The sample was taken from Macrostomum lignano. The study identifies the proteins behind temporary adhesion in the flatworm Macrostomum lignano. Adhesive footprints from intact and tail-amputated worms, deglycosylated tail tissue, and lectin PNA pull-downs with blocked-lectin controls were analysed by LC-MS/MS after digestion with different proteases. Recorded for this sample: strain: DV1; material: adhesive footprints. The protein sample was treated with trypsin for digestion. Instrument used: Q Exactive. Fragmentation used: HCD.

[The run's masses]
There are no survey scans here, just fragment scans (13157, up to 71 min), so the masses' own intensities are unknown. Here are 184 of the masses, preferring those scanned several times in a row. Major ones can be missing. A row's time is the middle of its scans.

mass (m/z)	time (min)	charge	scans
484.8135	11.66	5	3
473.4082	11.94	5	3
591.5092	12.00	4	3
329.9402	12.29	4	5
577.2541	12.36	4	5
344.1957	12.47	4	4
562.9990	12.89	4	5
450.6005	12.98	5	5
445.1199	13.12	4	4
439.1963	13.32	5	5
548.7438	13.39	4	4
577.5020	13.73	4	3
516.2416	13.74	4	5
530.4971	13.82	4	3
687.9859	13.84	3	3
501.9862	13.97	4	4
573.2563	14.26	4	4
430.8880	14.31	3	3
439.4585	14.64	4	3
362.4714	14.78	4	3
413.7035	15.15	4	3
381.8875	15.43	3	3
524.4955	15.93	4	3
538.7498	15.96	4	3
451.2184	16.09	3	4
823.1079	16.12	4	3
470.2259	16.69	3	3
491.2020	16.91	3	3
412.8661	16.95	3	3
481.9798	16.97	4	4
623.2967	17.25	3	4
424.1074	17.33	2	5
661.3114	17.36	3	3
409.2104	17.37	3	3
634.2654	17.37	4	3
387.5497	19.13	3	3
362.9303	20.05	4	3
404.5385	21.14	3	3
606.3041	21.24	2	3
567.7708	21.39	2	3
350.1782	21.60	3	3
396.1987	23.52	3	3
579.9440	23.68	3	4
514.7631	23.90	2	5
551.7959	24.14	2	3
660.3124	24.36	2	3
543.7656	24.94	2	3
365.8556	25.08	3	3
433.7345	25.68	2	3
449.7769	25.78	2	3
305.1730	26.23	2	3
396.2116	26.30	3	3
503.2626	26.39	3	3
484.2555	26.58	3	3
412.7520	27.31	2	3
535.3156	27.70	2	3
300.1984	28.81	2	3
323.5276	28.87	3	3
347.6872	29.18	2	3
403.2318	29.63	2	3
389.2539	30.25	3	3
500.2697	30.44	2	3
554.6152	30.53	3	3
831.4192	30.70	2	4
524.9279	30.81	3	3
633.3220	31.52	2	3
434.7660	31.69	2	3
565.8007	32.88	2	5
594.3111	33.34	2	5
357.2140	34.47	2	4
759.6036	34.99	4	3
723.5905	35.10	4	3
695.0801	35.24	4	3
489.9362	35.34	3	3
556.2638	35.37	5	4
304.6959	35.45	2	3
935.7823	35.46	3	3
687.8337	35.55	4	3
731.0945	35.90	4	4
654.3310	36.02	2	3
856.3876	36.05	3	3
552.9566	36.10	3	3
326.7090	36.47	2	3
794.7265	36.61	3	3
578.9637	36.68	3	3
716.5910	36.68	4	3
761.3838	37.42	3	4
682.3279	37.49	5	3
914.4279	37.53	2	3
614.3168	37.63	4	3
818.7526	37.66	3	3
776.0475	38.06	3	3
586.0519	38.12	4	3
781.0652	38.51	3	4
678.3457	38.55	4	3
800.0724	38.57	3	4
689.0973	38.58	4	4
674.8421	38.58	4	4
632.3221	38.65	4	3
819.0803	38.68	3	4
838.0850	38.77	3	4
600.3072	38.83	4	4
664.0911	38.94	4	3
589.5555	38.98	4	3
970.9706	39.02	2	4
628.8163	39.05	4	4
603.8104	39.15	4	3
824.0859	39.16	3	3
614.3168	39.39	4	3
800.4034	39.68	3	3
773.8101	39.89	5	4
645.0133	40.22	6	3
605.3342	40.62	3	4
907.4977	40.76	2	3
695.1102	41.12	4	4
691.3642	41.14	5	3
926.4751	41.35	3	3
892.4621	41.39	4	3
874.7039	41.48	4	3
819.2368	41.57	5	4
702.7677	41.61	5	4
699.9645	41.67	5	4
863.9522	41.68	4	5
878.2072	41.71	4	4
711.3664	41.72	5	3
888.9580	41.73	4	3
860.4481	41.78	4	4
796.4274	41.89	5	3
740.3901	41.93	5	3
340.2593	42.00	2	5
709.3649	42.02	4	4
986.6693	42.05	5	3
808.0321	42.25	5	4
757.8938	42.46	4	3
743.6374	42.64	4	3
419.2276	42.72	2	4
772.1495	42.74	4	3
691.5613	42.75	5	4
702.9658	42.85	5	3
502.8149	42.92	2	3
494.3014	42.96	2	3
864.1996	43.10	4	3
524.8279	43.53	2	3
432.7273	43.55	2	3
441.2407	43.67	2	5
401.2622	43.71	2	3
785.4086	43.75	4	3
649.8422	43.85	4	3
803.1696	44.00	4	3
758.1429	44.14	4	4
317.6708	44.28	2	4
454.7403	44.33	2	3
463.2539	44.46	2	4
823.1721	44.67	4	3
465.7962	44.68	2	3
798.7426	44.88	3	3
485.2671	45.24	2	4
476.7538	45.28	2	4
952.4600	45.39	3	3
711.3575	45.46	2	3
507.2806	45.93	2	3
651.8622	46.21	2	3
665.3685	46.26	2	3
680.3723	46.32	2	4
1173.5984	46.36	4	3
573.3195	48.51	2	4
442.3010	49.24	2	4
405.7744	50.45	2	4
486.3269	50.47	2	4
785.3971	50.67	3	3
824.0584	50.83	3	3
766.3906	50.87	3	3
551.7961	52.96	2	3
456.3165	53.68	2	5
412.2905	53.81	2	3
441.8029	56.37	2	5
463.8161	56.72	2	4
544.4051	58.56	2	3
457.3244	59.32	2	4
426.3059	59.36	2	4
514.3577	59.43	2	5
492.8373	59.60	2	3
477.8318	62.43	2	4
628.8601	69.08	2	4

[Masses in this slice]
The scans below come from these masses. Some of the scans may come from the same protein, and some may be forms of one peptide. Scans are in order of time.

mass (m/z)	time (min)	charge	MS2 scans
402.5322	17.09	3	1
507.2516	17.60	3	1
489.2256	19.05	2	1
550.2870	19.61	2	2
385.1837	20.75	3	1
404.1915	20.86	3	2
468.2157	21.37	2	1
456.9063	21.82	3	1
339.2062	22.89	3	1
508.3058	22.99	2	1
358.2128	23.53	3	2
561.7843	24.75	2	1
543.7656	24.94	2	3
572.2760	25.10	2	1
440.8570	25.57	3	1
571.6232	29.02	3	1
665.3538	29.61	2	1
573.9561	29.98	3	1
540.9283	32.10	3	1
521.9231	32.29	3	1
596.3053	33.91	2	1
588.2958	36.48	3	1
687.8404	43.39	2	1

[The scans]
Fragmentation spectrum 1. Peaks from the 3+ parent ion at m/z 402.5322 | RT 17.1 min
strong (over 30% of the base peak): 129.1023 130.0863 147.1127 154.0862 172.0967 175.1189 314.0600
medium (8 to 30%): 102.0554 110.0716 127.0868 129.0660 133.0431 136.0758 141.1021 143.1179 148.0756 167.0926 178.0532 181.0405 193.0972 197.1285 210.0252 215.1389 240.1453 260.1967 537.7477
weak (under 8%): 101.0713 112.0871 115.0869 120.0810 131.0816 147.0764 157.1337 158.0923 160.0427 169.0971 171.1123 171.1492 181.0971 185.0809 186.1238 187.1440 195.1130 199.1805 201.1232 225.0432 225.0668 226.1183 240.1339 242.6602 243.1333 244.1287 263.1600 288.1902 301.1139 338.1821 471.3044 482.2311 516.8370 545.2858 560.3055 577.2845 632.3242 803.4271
Best hit: IEC[Carbamidomethyl]DKDNAIK, strong, 90%
Peak annotations: 102.0554 = immonium E, 129.1023 = y1-H2O, 130.0863 = y1-NH3, 133.0431 = immonium C(cam), 147.1127 = y1, 215.1389 = a2, 243.1333 = b2, 260.1967 = y2, 482.2311 = y8^2, 537.7477 = y9-H2O^2, 560.3055 = y5, 803.4271 = y7

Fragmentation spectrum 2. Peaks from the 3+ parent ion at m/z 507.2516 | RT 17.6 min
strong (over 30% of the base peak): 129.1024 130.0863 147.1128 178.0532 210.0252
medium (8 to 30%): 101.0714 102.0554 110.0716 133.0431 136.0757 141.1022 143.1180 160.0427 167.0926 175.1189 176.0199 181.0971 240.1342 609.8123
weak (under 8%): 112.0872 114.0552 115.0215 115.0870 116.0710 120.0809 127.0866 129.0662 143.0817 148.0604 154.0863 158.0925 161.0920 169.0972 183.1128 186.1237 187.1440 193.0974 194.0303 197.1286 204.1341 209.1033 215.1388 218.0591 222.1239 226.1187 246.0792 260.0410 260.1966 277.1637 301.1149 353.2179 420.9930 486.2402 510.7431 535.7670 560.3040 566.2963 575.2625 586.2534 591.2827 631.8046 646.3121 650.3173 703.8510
Best hit: EKIEC[Carbamidomethyl]DK[Carbamidomethyl]DNAIK, weak, 40%; alternatively EKIEC[Carbamidomethyl]D[Carbamidomethyl]KDNAIK, very weak, 25%
The site of the modification is ambiguous.
Peak annotations (best match): 102.0554 = a1, 129.1024 = y1-H2O, 130.0863 = y1-NH3, 133.0431 = immonium C(cam), 147.1128 = y1, 240.1342 = b2-H2O, 260.1966 = y2, 353.2179 = b3-H2O, 510.7431 = y8^2, 560.3040 = y5, 575.2625 = y9^2, 586.2534 = b9-H2O^2, 631.8046 = y10^2

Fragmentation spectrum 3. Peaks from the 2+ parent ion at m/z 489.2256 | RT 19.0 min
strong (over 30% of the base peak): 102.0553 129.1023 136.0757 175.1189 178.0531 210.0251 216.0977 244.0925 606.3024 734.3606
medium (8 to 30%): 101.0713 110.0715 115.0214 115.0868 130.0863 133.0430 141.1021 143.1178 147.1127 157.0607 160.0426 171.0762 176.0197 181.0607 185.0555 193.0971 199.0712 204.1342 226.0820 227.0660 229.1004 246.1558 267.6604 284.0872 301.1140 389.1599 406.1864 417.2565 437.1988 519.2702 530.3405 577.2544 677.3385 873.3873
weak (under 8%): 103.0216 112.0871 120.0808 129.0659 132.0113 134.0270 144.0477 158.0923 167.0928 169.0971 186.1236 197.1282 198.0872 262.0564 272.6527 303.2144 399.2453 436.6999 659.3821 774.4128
Best hit: NEGASLC[Carbamidomethyl]AR, very strong, 99%
Peak annotations: 102.0553 = immonium E, 112.0871 = immonium R-NH3, 133.0430 = immonium C(cam), 158.0923 = y1-NH3, 175.1189 = y1, 216.0977 = a2, 226.0820 = b2-H2O, 227.0660 = b2-NH3, 244.0925 = b2, 246.1558 = y2, 284.0872 = b3-NH3, 301.1140 = b3, 389.1599 = y3-NH3, 406.1864 = y3, 519.2702 = y4, 606.3024 = y5, 677.3385 = y6, 734.3606 = y7

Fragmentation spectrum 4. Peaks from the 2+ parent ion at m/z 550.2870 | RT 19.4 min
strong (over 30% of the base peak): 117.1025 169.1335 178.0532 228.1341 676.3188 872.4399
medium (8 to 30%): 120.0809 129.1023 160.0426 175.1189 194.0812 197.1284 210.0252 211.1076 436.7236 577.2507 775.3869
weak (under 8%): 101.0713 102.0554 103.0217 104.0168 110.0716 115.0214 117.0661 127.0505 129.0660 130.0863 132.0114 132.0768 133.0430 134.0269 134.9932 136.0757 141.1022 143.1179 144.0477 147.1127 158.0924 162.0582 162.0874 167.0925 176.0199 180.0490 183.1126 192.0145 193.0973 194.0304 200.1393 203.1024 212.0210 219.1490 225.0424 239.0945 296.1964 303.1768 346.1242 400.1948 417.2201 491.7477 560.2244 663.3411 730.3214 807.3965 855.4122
Best hit: VQPVVC[Carbamidomethyl]NQR, very strong, 99%
Peak annotations: 101.0713 = immonium Q, 133.0430 = immonium C(cam), 158.0924 = y1-NH3, 169.1335 = internal PV-CO, 175.1189 = y1, 197.1284 = internal PV, 200.1393 = a2, 211.1076 = b2-NH3, 228.1341 = b2, 296.1964 = internal PVV, 303.1768 = y2, 400.1948 = y3-NH3, 417.2201 = y3, 436.7236 = y7^2, 560.2244 = y4-NH3, 577.2507 = y4, 676.3188 = y5, 775.3869 = y6, 855.4122 = y7-NH3, 872.4399 = y7

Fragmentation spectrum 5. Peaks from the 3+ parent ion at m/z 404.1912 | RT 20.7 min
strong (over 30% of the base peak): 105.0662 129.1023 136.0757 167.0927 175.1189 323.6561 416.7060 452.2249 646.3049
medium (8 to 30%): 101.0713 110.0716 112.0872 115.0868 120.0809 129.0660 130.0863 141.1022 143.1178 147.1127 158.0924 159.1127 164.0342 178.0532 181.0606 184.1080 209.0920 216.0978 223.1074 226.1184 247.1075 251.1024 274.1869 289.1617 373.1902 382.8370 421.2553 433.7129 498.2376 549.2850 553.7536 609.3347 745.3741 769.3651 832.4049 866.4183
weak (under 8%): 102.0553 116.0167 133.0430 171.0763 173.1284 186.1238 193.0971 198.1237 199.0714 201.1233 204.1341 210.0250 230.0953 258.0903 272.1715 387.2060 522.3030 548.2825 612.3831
Best hit: SQYSVH[Carbamidomethyl]YNR, strong, 90%
Peak annotations: 101.0713 = immonium Q, 110.0716 = immonium H, 112.0872 = immonium R-NH3, 136.0757 = immonium Y, 158.0924 = y1-NH3, 175.1189 = y1, 199.0714 = b2-NH3, 216.0978 = b2, 289.1617 = y2, 323.6561 = y4^2, 373.1902 = y5^2, 416.7060 = y6^2, 452.2249 = y3, 498.2376 = y7^2, 553.7536 = y8-NH3^2, 646.3049 = y4, 745.3741 = y5, 832.4049 = y6

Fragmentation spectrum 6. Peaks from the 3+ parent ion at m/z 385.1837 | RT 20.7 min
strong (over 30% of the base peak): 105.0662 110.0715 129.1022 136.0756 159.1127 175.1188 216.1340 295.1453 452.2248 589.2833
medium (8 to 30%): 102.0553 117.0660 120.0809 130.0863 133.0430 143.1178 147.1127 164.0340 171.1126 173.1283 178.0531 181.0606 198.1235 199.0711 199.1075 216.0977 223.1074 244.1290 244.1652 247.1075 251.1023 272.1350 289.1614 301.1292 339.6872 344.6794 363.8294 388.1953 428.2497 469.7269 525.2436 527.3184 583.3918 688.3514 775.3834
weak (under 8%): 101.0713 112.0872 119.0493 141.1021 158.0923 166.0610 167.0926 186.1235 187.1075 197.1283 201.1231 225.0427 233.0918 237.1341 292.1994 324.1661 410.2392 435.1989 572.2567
Compared with scan 5, the neutral mass is about 57.02 Da lighter. Shared peaks include scan 5's b2, y1, y2 and y3. Shifted by that mass, divided by the ion's charge: scan 5's y4 to 589.2833, y4^2 to 295.1453, y5 to 688.3514, y5^2 to 344.6794, y6 to 775.3834.
Best hit: SQYSVHYNR, very strong, 99%
Peak annotations: 101.0713 = immonium Q, 110.0715 = immonium H, 112.0872 = immonium R-NH3, 136.0756 = immonium Y, 158.0923 = y1-NH3, 159.1127 = internal SV-CO, 175.1188 = y1, 187.1075 = internal SV, 199.0711 = b2-NH3, 216.0977 = b2, 223.1074 = internal YS-CO, 233.0918 = internal YS-H2O, 237.1341 = internal VH, 251.1023 = internal YS, 272.1350 = y2-NH3, 289.1614 = y2, 295.1453 = y4^2, 301.1292 = internal HY, 324.1661 = internal SVH, 344.6794 = y5^2, 388.1953 = y6^2, 435.1989 = y3-NH3, 452.2248 = y3, 469.7269 = y7^2, 525.2436 = y8-NH3^2, 572.2567 = y4-NH3, 589.2833 = y4, 688.3514 = y5, 775.3834 = y6

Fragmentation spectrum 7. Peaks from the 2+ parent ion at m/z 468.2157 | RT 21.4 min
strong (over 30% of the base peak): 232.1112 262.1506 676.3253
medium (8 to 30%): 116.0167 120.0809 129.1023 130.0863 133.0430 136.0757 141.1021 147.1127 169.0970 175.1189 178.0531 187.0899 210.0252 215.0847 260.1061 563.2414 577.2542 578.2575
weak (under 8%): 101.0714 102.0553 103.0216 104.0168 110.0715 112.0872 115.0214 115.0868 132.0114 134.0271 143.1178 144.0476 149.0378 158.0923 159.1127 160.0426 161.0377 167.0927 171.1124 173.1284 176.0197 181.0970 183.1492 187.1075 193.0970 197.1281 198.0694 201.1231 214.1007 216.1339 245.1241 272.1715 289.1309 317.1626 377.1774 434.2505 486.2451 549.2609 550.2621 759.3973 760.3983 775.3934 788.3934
Best hit: C[Carbamidomethyl]VLGEDSR, moderate, 80%; alternatively C[Carbamidomethyl]VLDADSR, very weak, 10%
The fragments do not clearly separate these candidates.
Peak annotations (best match): 102.0553 = immonium E, 112.0872 = immonium R-NH3, 133.0430 = a1, 143.1178 = internal LG-CO, 158.0923 = y1-NH3, 171.1124 = internal LG, 175.1189 = y1, 232.1112 = a2, 245.1241 = y2-NH3, 260.1061 = b2, 262.1506 = y2, 377.1774 = y3, 563.2414 = y5, 676.3253 = y6, 775.3934 = y7

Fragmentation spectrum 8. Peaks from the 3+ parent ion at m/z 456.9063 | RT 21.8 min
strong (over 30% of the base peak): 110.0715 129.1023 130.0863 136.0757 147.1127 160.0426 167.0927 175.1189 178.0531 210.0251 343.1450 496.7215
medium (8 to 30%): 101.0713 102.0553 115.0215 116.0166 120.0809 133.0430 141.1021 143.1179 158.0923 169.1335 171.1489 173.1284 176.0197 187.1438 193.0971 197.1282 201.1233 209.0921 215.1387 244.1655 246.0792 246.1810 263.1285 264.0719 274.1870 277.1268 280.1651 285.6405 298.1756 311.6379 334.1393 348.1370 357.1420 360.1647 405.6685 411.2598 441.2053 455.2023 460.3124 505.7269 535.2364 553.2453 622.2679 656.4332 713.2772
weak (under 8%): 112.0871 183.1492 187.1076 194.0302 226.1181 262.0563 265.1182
Best hit: HRDGSC[Carbamidomethyl]PVTLVK, very strong, 99%
Peak annotations: 110.0715 = immonium H, 112.0871 = immonium R-NH3, 129.1023 = y1-H2O, 130.0863 = y1-NH3, 133.0430 = immonium C(cam), 147.1127 = y1, 246.1810 = y2, 277.1268 = b5^2, 280.1651 = internal PVT-H2O, 298.1756 = internal PVT, 348.1370 = b6-H2O^2, 357.1420 = b6^2, 405.6685 = b7^2, 411.2598 = internal PVTL, 455.2023 = b8^2, 460.3124 = y4, 496.7215 = b9-H2O^2, 505.7269 = b9^2, 535.2364 = b5-H2O, 553.2453 = b5, 656.4332 = y6, 713.2772 = b6

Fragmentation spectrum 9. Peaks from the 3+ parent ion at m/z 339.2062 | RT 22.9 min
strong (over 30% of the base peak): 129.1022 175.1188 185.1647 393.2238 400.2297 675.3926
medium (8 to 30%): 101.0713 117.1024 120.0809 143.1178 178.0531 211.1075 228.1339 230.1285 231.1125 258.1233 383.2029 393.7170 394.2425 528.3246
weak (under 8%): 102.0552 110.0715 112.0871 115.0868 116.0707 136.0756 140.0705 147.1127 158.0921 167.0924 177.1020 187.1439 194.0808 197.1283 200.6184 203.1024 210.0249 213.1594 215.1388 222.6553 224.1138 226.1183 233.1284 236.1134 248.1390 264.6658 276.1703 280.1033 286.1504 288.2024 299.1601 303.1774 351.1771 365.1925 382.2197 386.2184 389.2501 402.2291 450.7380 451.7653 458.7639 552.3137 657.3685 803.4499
Best hit: IVQFKPQR, very strong, 99%
Peak annotations: 101.0713 = immonium Q, 112.0871 = immonium R-NH3, 120.0809 = immonium F, 158.0921 = y1-NH3, 175.1188 = y1, 185.1647 = a2, 200.6184 = y3^2, 213.1594 = b2, 226.1183 = internal PQ, 228.1339 = internal VQ, 264.6658 = y4^2, 276.1703 = internal FK, 286.1504 = y2-NH3, 303.1774 = y2, 382.2197 = y3-H2O, 383.2029 = y3-NH3, 393.7170 = y6-NH3^2, 400.2297 = y3, 402.2291 = y6^2, 451.7653 = y7^2, 528.3246 = y4, 675.3926 = y5, 803.4499 = y6

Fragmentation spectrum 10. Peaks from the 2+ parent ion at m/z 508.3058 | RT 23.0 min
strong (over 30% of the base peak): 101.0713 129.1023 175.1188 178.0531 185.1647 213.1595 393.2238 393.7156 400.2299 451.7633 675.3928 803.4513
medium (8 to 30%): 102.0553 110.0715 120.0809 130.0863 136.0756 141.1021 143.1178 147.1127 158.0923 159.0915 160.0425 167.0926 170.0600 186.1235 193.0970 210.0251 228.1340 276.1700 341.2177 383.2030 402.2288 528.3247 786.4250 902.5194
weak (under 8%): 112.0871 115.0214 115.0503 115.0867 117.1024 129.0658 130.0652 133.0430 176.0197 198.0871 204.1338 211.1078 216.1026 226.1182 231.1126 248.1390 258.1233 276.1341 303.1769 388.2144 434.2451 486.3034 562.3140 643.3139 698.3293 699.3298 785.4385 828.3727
Same neutral mass as scan 9, in a different charge state and at about the same time. The peaks in common include scan 9's y1, y2, y3, y4, y5, y6, y6^2 and y7^2.
Best hit: IVQFKPQR, very strong, 99%
Peak annotations: 101.0713 = immonium Q, 112.0871 = immonium R-NH3, 120.0809 = immonium F, 158.0923 = y1-NH3, 175.1188 = y1, 185.1647 = a2, 213.1595 = b2, 226.1182 = internal PQ, 228.1340 = internal VQ, 248.1390 = internal QF-CO, 276.1341 = internal QF, 276.1700 = internal FK, 303.1769 = y2, 341.2177 = b3, 383.2030 = y3-NH3, 393.7156 = y6-NH3^2, 400.2299 = y3, 402.2288 = y6^2, 451.7633 = y7^2, 528.3247 = y4, 675.3928 = y5, 786.4250 = y6-NH3, 803.4513 = y6, 902.5194 = y7

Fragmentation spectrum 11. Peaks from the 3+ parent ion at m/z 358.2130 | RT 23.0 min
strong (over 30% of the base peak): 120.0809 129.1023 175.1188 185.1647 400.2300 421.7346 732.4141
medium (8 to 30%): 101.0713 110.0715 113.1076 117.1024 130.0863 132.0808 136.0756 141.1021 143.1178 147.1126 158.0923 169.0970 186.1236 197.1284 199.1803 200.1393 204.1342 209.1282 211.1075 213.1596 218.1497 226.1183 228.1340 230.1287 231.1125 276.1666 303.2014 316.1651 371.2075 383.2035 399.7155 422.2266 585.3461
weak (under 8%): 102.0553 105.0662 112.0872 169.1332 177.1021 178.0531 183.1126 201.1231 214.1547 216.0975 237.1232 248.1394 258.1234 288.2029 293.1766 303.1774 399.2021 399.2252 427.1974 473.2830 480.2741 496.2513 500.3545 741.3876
Compared with scan 10, the neutral mass is about 57.02 Da heavier. Recurring here: that scan's b2, y1, y2 and y3. Moved by the same mass, divided by the ion's charge: scan 10's y4 to 585.3461, y5 to 732.4141, y7^2 to 480.2741.
Best hit: IVQFK[Carbamidomethyl]PQR, strong, 90%
Peak annotations: 101.0713 = immonium Q, 112.0872 = immonium R-NH3, 120.0809 = immonium F, 158.0923 = y1-NH3, 175.1188 = y1, 185.1647 = a2, 213.1596 = b2, 293.1766 = y4^2, 303.1774 = y2, 383.2035 = y3-NH3, 400.2300 = y3, 422.2266 = y6-NH3^2, 480.2741 = y7^2, 585.3461 = y4, 732.4141 = y5

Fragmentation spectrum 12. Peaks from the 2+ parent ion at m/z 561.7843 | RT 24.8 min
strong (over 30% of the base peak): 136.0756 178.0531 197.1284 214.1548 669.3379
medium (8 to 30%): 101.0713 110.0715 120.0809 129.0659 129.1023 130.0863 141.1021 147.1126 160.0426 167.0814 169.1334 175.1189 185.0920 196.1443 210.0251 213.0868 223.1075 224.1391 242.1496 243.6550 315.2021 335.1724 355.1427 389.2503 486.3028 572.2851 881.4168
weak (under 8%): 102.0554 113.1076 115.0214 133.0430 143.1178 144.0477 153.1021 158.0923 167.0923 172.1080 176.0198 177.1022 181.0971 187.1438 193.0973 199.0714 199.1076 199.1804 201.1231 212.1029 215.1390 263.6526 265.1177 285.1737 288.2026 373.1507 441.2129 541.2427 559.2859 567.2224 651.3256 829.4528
Best hit: QIPDPPC[Carbamidomethyl]PAK, very strong, 99%
Peak annotations: 101.0713 = a1, 129.1023 = y1-H2O, 130.0863 = y1-NH3, 133.0430 = immonium C(cam), 147.1126 = y1, 201.1231 = y2-NH3, 214.1548 = a2, 224.1391 = b2-H2O, 242.1496 = b2, 315.2021 = y3, 335.1724 = y6^2, 355.1427 = internal PPC[Carbamidomethyl], 441.2129 = y8^2, 567.2224 = internal PDPPC[Carbamidomethyl], 572.2851 = y5, 669.3379 = y6, 881.4168 = y8

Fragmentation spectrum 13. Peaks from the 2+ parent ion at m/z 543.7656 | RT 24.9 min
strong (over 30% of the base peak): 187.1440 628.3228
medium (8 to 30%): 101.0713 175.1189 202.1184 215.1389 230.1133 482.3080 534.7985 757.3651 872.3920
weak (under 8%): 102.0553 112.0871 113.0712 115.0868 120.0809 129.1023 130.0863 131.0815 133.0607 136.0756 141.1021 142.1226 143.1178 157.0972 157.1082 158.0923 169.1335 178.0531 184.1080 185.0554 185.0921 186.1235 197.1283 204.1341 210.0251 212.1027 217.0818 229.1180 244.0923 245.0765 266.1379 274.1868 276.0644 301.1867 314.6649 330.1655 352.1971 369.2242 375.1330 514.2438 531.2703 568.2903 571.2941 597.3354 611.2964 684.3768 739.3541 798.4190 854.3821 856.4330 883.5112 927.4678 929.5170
Best hit: TIDEPPC[Carbamidomethyl]VR, very strong, 99%
Peak annotations: 102.0553 = immonium E, 112.0871 = immonium R-NH3, 157.1082 = y1-H2O, 158.0923 = y1-NH3, 175.1189 = y1, 187.1440 = a2, 197.1283 = b2-H2O, 215.1389 = b2, 217.0818 = internal DE-CO, 229.1180 = internal ID, 245.0765 = internal DE, 266.1379 = y4^2, 274.1868 = y2, 314.6649 = y5^2, 330.1655 = b3, 514.2438 = y4-NH3, 531.2703 = y4, 611.2964 = y5-NH3, 628.3228 = y5, 739.3541 = y6-H2O, 757.3651 = y6, 854.3821 = y7-H2O, 872.3920 = y7
Apparently also in the isolation window: RGGSVNLNLR, 2+, precursor 543.31. Ions: 571.2941 = b6, 684.3768 = b7, 798.4190 = b8, 929.5170 = y9

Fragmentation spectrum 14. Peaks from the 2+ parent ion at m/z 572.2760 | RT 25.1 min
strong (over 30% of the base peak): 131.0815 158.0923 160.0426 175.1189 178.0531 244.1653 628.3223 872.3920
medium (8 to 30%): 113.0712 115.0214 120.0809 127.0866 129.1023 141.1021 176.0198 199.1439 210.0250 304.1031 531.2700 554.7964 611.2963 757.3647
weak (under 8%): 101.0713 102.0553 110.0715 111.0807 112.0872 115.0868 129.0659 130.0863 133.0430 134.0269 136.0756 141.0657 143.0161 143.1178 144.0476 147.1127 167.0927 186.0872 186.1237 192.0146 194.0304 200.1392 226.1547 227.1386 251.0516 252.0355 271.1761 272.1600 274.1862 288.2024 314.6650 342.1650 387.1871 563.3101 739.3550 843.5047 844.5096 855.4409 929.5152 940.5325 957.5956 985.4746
Against scan 13, this peptide measures about 57.02 Da heavier. Recurring here: that scan's y1, y2, y4, y5, y5^2, y6 and y7. Moved by the same mass: that scan's b2 to 272.1600, b3 to 387.1871.
Best hit: [Carbamidomethyl]-TIDEPPC[Carbamidomethyl]VR, strong, 85%
Peak annotations: 102.0553 = immonium E, 112.0872 = immonium R-NH3, 131.0815 = a1, 133.0430 = immonium C(cam), 158.0923 = y1-NH3, 175.1189 = y1, 244.1653 = a2, 272.1600 = b2, 274.1862 = y2, 314.6650 = y5^2, 387.1871 = b3, 531.2700 = y4, 611.2963 = y5-NH3, 628.3223 = y5, 739.3550 = y6-H2O, 757.3647 = y6, 872.3920 = y7, 985.4746 = y8

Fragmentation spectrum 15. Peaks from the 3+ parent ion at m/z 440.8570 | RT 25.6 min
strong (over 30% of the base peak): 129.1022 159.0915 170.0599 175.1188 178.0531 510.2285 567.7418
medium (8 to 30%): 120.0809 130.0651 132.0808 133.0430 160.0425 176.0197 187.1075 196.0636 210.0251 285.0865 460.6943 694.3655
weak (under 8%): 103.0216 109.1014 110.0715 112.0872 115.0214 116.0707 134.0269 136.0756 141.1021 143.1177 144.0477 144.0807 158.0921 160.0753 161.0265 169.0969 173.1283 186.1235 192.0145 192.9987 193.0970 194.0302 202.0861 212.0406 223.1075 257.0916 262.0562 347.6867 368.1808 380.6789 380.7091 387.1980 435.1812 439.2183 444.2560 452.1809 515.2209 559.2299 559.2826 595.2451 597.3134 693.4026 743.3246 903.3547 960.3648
Best hit: WDVC[Carbamidomethyl]GC[Carbamidomethyl]RPDR, very strong, 99%
Peak annotations: 112.0872 = immonium R-NH3, 133.0430 = immonium C(cam), 158.0921 = y1-NH3, 159.0915 = immonium W, 175.1188 = y1, 380.6789 = y6^2, 387.1980 = y3, 435.1812 = precursor-NH3^3, 452.1809 = y7-NH3^2, 460.6943 = y7^2, 510.2285 = y8^2, 559.2299 = y9-NH3^2, 567.7418 = y9^2, 743.3246 = y6-NH3, 903.3547 = y7-NH3

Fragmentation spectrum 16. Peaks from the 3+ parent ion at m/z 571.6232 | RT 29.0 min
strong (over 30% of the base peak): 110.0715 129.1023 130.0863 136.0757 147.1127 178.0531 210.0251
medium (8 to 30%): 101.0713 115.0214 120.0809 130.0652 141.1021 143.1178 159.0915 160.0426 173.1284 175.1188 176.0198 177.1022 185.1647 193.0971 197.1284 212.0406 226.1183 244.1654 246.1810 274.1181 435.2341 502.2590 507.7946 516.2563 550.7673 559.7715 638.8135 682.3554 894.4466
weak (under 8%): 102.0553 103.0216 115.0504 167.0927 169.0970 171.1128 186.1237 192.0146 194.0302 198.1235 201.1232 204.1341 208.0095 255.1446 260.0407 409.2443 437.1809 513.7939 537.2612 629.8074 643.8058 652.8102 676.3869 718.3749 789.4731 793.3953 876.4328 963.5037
Best hit: GGYYRPVTHSWYVK, very strong, 99%
Peak annotations: 110.0715 = immonium H, 115.0504 = b2, 129.1023 = y1-H2O, 130.0863 = y1-NH3, 136.0757 = immonium Y, 147.1127 = y1, 159.0915 = immonium W, 246.1810 = y2, 409.2443 = y3, 435.2341 = internal PVTH, 437.1809 = internal SWY, 516.2563 = b9^2, 550.7673 = b10-H2O^2, 559.7715 = b10^2, 643.8058 = b11-H2O^2, 652.8102 = b11^2, 682.3554 = y5, 718.3749 = y11^2, 793.3953 = b7, 876.4328 = b8-H2O, 894.4466 = b8

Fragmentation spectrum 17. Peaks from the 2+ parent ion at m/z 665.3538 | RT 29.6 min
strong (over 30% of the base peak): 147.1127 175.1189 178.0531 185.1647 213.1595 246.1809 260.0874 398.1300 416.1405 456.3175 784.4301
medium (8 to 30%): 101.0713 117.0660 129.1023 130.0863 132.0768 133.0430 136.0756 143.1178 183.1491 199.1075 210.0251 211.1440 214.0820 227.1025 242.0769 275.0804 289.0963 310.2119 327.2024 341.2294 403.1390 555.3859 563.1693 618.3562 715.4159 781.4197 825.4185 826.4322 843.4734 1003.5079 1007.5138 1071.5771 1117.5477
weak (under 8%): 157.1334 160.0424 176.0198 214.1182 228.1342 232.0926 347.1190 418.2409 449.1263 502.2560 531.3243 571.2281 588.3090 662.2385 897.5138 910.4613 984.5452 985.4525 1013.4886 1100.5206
Best hit: LVNC[Carbamidomethyl]QC[Carbamidomethyl]VPIVK, very strong, 99%
Peak annotations: 101.0713 = immonium Q, 129.1023 = y1-H2O, 130.0863 = y1-NH3, 133.0430 = immonium C(cam), 147.1127 = y1, 185.1647 = a2, 213.1595 = b2, 246.1809 = y2, 310.2119 = internal VPI, 327.2024 = b3, 403.1390 = internal NC[Carbamidomethyl]Q, 449.1263 = internal C[Carbamidomethyl]QC[Carbamidomethyl], 456.3175 = y4, 502.2560 = y8^2, 555.3859 = y5, 563.1693 = internal NC[Carbamidomethyl]QC[Carbamidomethyl], 715.4159 = y6, 843.4734 = y7, 1003.5079 = y8, 1100.5206 = y9-NH3, 1117.5477 = y9
Apparently also in the isolation window: AIRPTGGGDC[Carbamidomethyl]PEYSLSGVR, 3+, precursor 664.66. Ions: 175.1189 = y1, 341.2294 = b3, 418.2409 = y4, 531.3243 = y5, 618.3562 = y6, 781.4197 = y7, 825.4185 = b9, 910.4613 = y8, 985.4525 = b10, 1007.5138 = y9

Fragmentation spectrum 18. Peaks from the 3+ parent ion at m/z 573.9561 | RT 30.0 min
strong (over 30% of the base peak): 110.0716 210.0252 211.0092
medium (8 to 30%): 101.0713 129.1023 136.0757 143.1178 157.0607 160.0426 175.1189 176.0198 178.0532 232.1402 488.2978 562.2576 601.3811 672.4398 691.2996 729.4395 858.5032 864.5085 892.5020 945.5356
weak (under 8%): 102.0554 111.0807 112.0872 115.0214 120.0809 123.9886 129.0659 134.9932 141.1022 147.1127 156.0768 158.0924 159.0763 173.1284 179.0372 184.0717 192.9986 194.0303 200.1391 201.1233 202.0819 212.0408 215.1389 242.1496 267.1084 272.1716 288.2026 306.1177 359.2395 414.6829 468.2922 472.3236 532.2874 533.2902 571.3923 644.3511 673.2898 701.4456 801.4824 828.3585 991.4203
Best hit: RFAILQYHETNDGR, very strong, 99%
Peak annotations: 101.0713 = immonium Q, 102.0554 = immonium E, 110.0716 = immonium H, 112.0872 = immonium R-NH3, 120.0809 = immonium F, 136.0757 = immonium Y, 158.0924 = y1-NH3, 175.1189 = y1, 232.1402 = y2, 414.6829 = y7^2, 488.2978 = b4, 562.2576 = y5, 601.3811 = b5, 673.2898 = y6-H2O, 691.2996 = y6, 701.4456 = a6, 729.4395 = b6, 828.3585 = y7, 864.5085 = a7, 892.5020 = b7, 991.4203 = y8

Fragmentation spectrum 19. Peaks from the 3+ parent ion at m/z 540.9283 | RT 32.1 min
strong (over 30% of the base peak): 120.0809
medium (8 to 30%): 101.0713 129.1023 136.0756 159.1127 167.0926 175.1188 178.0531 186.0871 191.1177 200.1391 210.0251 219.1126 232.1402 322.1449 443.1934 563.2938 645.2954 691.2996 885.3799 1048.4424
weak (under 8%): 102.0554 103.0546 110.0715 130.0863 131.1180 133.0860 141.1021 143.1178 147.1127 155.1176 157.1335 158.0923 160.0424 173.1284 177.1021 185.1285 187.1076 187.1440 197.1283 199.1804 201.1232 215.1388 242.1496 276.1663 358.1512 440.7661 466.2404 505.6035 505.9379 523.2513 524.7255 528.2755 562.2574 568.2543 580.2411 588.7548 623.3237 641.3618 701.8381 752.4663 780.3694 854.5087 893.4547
Against scan 18, this peptide measures about 99.08 Da lighter. Shared peaks include scan 18's y1, y2, y5 and y6.
Best hit: FAILQYH[Carbamidomethyl]ETNDGR, strong, 90%
Peak annotations: 101.0713 = immonium Q, 102.0554 = immonium E, 110.0715 = immonium H, 120.0809 = immonium F, 136.0756 = immonium Y, 157.1335 = internal AI-CO, 158.0923 = y1-NH3, 175.1188 = y1, 185.1285 = internal AI, 191.1177 = a2, 219.1126 = b2, 232.1402 = y2, 242.1496 = internal LQ, 358.1512 = internal YH[Carbamidomethyl], 443.1934 = y7^2, 524.7255 = y8^2, 562.2574 = y5, 580.2411 = y9-NH3^2, 588.7548 = y9^2, 645.2954 = y10^2, 691.2996 = y6, 701.8381 = y11^2, 885.3799 = y7, 1048.4424 = y8

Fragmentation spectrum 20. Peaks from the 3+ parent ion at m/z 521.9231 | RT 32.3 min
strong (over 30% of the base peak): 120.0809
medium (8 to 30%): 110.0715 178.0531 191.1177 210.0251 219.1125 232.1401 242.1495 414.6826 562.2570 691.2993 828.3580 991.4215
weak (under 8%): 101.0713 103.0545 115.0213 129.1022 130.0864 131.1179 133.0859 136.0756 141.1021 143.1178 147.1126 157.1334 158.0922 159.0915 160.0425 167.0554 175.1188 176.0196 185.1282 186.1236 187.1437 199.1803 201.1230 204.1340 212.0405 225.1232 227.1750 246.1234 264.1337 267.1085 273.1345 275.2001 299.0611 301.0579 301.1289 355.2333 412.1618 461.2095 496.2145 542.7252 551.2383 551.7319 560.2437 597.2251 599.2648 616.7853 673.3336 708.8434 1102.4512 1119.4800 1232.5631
Compared with scan 19, the neutral mass is about 57.02 Da lighter. Shared peaks include that scan's b2, y1, y2, y5 and y6. Moved by the same mass, divided by the ion's charge: scan 19's y7 to 828.3580, y7^2 to 414.6826, y8 to 991.4215, y8^2 to 496.2145, y9^2 to 560.2437.
Best hit: FAILQYHETNDGR, very strong, 99%
Peak annotations: 101.0713 = immonium Q, 110.0715 = immonium H, 120.0809 = immonium F, 136.0756 = immonium Y, 157.1334 = internal AI-CO, 158.0922 = y1-NH3, 175.1188 = y1, 185.1282 = internal AI, 191.1177 = a2, 199.1803 = internal IL-CO, 219.1125 = b2, 227.1750 = internal IL, 232.1401 = y2, 242.1495 = internal LQ, 267.1085 = internal HE, 273.1345 = internal YH-CO, 301.1289 = internal YH, 355.2333 = internal ILQ, 414.6826 = y7^2, 461.2095 = y4, 496.2145 = y8^2, 551.2383 = y9-H2O^2, 551.7319 = y9-NH3^2, 560.2437 = y9^2, 562.2570 = y5, 616.7853 = y10^2, 673.3336 = y11^2, 691.2993 = y6, 708.8434 = y12^2, 828.3580 = y7, 991.4215 = y8, 1102.4512 = y9-NH3, 1119.4800 = y9, 1232.5631 = y10

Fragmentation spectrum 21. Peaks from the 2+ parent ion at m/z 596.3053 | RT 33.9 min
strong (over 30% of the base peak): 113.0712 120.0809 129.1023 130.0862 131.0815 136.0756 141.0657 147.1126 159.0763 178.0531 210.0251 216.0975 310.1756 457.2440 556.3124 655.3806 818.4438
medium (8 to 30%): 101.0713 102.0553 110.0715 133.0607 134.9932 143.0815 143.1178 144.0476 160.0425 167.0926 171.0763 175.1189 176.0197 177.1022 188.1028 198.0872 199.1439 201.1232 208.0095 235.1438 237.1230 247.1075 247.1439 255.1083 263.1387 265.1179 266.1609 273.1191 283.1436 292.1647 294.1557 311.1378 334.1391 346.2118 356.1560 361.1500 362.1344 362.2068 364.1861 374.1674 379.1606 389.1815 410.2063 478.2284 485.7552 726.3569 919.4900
Best hit: GTNTYVVFYK, very strong, 99%
Peak annotations: 120.0809 = immonium F, 129.1023 = y1-H2O, 130.0862 = y1-NH3, 131.0815 = a2, 136.0756 = immonium Y, 141.0657 = b2-H2O, 147.1126 = y1, 159.0763 = b2, 188.1028 = internal TN-CO, 198.0872 = internal TN-H2O, 199.1439 = internal VV, 216.0975 = internal TN, 235.1438 = internal YV-CO, 237.1230 = internal TY-CO, 247.1075 = internal TY-H2O, 247.1439 = internal VF, 255.1083 = b3-H2O, 263.1387 = internal YV, 265.1179 = internal TY, 273.1191 = b3, 283.1436 = internal FY-CO, 292.1647 = y2-H2O, 310.1756 = y2, 311.1378 = internal FY, 346.2118 = internal VVF, 356.1560 = b4-H2O, 361.1500 = internal NTY-H2O, 362.2068 = internal YVV, 364.1861 = internal TYV, 374.1674 = b4, 379.1606 = internal NTY, 410.2063 = internal VFY, 457.2440 = y3, 478.2284 = internal NTYV, 556.3124 = y4, 655.3806 = y5, 818.4438 = y6, 919.4900 = y7

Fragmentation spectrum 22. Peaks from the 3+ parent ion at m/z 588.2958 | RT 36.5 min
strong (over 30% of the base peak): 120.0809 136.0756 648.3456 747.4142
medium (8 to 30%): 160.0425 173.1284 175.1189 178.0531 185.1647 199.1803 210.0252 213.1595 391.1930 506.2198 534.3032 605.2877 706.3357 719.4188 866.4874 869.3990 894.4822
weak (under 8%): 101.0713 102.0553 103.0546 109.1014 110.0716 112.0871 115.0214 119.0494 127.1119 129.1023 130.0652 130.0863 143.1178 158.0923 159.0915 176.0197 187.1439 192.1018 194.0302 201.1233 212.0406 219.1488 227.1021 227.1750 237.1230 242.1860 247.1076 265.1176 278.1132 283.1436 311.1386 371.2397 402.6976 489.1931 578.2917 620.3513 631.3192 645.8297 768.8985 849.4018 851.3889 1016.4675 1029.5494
Best hit: RLTYNVFYTVDSER, very strong, 99%
Peak annotations: 102.0553 = immonium E, 112.0871 = immonium R-NH3, 120.0809 = immonium F, 136.0756 = immonium Y, 158.0923 = y1-NH3, 173.1284 = internal TV-CO, 175.1189 = y1, 201.1233 = internal TV, 237.1230 = internal TY-CO, 247.1076 = internal TY-H2O, 265.1176 = internal TY, 278.1132 = internal YN, 283.1436 = internal FY-CO, 311.1386 = internal FY, 371.2397 = b3, 391.1930 = y3, 489.1931 = y4-NH3, 506.2198 = y4, 534.3032 = b4, 605.2877 = y5, 620.3513 = a5, 631.3192 = b5-NH3, 648.3456 = b5, 706.3357 = y6, 719.4188 = a6, 747.4142 = b6, 851.3889 = y7-H2O, 866.4874 = a7, 869.3990 = y7, 894.4822 = b7, 1016.4675 = y8

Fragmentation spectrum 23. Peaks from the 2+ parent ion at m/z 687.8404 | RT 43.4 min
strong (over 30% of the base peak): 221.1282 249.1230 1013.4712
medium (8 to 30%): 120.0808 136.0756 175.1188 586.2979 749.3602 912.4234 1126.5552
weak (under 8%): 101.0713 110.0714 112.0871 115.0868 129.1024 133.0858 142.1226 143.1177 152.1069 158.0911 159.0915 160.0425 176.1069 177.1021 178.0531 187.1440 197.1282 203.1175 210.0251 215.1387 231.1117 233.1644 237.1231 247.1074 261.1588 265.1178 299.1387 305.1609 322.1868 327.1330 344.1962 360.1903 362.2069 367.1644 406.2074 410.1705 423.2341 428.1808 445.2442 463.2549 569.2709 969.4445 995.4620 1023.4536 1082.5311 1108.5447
Best hit: TFLTYYYTFR, very strong, 99%
Peak annotations: 112.0871 = immonium R-NH3, 120.0808 = immonium F, 136.0756 = immonium Y, 158.0911 = y1-NH3, 175.1188 = y1, 187.1440 = internal LT-CO, 197.1282 = internal LT-H2O, 215.1387 = internal LT, 221.1282 = a2, 231.1117 = b2-H2O, 233.1644 = internal FL-CO, 237.1231 = internal TY-CO, 247.1074 = internal TY-H2O, 249.1230 = b2, 261.1588 = internal FL, 265.1178 = internal TY, 299.1387 = internal YY-CO, 305.1609 = y2-NH3, 322.1868 = y2, 327.1330 = internal YY, 344.1962 = b3-H2O, 362.2069 = b3, 406.2074 = y3-NH3, 410.1705 = internal TYY-H2O, 423.2341 = y3, 428.1808 = internal TYY, 445.2442 = b4-H2O, 463.2549 = b4, 569.2709 = y4-NH3, 586.2979 = y4, 749.3602 = y5, 912.4234 = y6, 995.4620 = y7-H2O, 1013.4712 = y7, 1108.5447 = y8-H2O, 1126.5552 = y8

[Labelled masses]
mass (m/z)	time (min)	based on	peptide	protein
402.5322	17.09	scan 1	IEC[Carbamidomethyl]DKDNAIK	VWFA domain-containing protein (A0A1I8G8D6)
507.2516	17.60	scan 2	EKIEC[Carbamidomethyl]DK[Carbamidomethyl]DNAIK (only a guess)	VWFA domain-containing protein (A0A1I8G8D6), if the peptide is right
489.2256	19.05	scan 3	NEGASLC[Carbamidomethyl]AR	VWFA domain-containing protein (A0A1I8G8D6)
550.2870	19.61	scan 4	VQPVVC[Carbamidomethyl]NQR	VWFA domain-containing protein (A0A1I8G8D6)
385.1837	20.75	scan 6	SQYSVHYNR	VWFA domain-containing protein (A0A1I8G8D6)
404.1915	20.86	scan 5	SQYSVH[Carbamidomethyl]YNR	VWFA domain-containing protein (A0A1I8G8D6)
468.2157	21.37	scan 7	C[Carbamidomethyl]VLGEDSR (uncertain)	VWFA domain-containing protein (A0A1I8G8D6), if the peptide is right
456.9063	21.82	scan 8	HRDGSC[Carbamidomethyl]PVTLVK	VWFA domain-containing protein (A0A1I8G8D6)
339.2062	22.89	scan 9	IVQFKPQR	VWFA domain-containing protein (A0A1I8G8D6)
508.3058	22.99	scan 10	IVQFKPQR	VWFA domain-containing protein (A0A1I8G8D6)
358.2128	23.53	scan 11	IVQFK[Carbamidomethyl]PQR	VWFA domain-containing protein (A0A1I8G8D6)
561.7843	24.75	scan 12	QIPDPPC[Carbamidomethyl]PAK	VWFA domain-containing protein (A0A1I8G8D6)
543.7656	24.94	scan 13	TIDEPPC[Carbamidomethyl]VR	VWFA domain-containing protein (A0A1I8G8D6)
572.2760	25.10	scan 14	[Carbamidomethyl]-TIDEPPC[Carbamidomethyl]VR	VWFA domain-containing protein (A0A1I8G8D6)
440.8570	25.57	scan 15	WDVC[Carbamidomethyl]GC[Carbamidomethyl]RPDR	VWFA domain-containing protein (A0A1I8G8D6)
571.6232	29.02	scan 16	GGYYRPVTHSWYVK	VWFA domain-containing protein (A0A1I8G8D6)
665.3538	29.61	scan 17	LVNC[Carbamidomethyl]QC[Carbamidomethyl]VPIVK	VWFA domain-containing protein (A0A1I8G8D6)
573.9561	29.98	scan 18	RFAILQYHETNDGR	VWFA domain-containing protein (A0A1I8G8D6)
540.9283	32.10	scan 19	FAILQYH[Carbamidomethyl]ETNDGR	VWFA domain-containing protein (A0A1I8G8D6)
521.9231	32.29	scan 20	FAILQYHETNDGR	VWFA domain-containing protein (A0A1I8G8D6)
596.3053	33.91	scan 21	GTNTYVVFYK	VWFA domain-containing protein (A0A1I8G8D6)
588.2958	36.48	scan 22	RLTYNVFYTVDSER	VWFA domain-containing protein (A0A1I8G8D6)
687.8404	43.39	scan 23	TFLTYYYTFR	VWFA domain-containing protein (A0A1I8G8D6)

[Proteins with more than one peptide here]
- Scans 1, 3, 4, 5, 6, 8, 9, 10, 11, 12, 13, 14, 15, 16, 17, 18, 19, 20, 21, 22 and 23: 16 peptides of VWFA domain-containing protein (A0A1I8G8D6). These scans cover residues 2172-2180, 2352-2361, 2391-2400, 2454-2464, 2528-2537, 2617-2626, 2687-2696, 2746-2754, 3026-3033, 3106-3114, 3146-3159, 3290-3301, 3328-3341, 3377-3390 and 3436-3444 of its 6131 residues. Scans 2 and 7 may belong here too.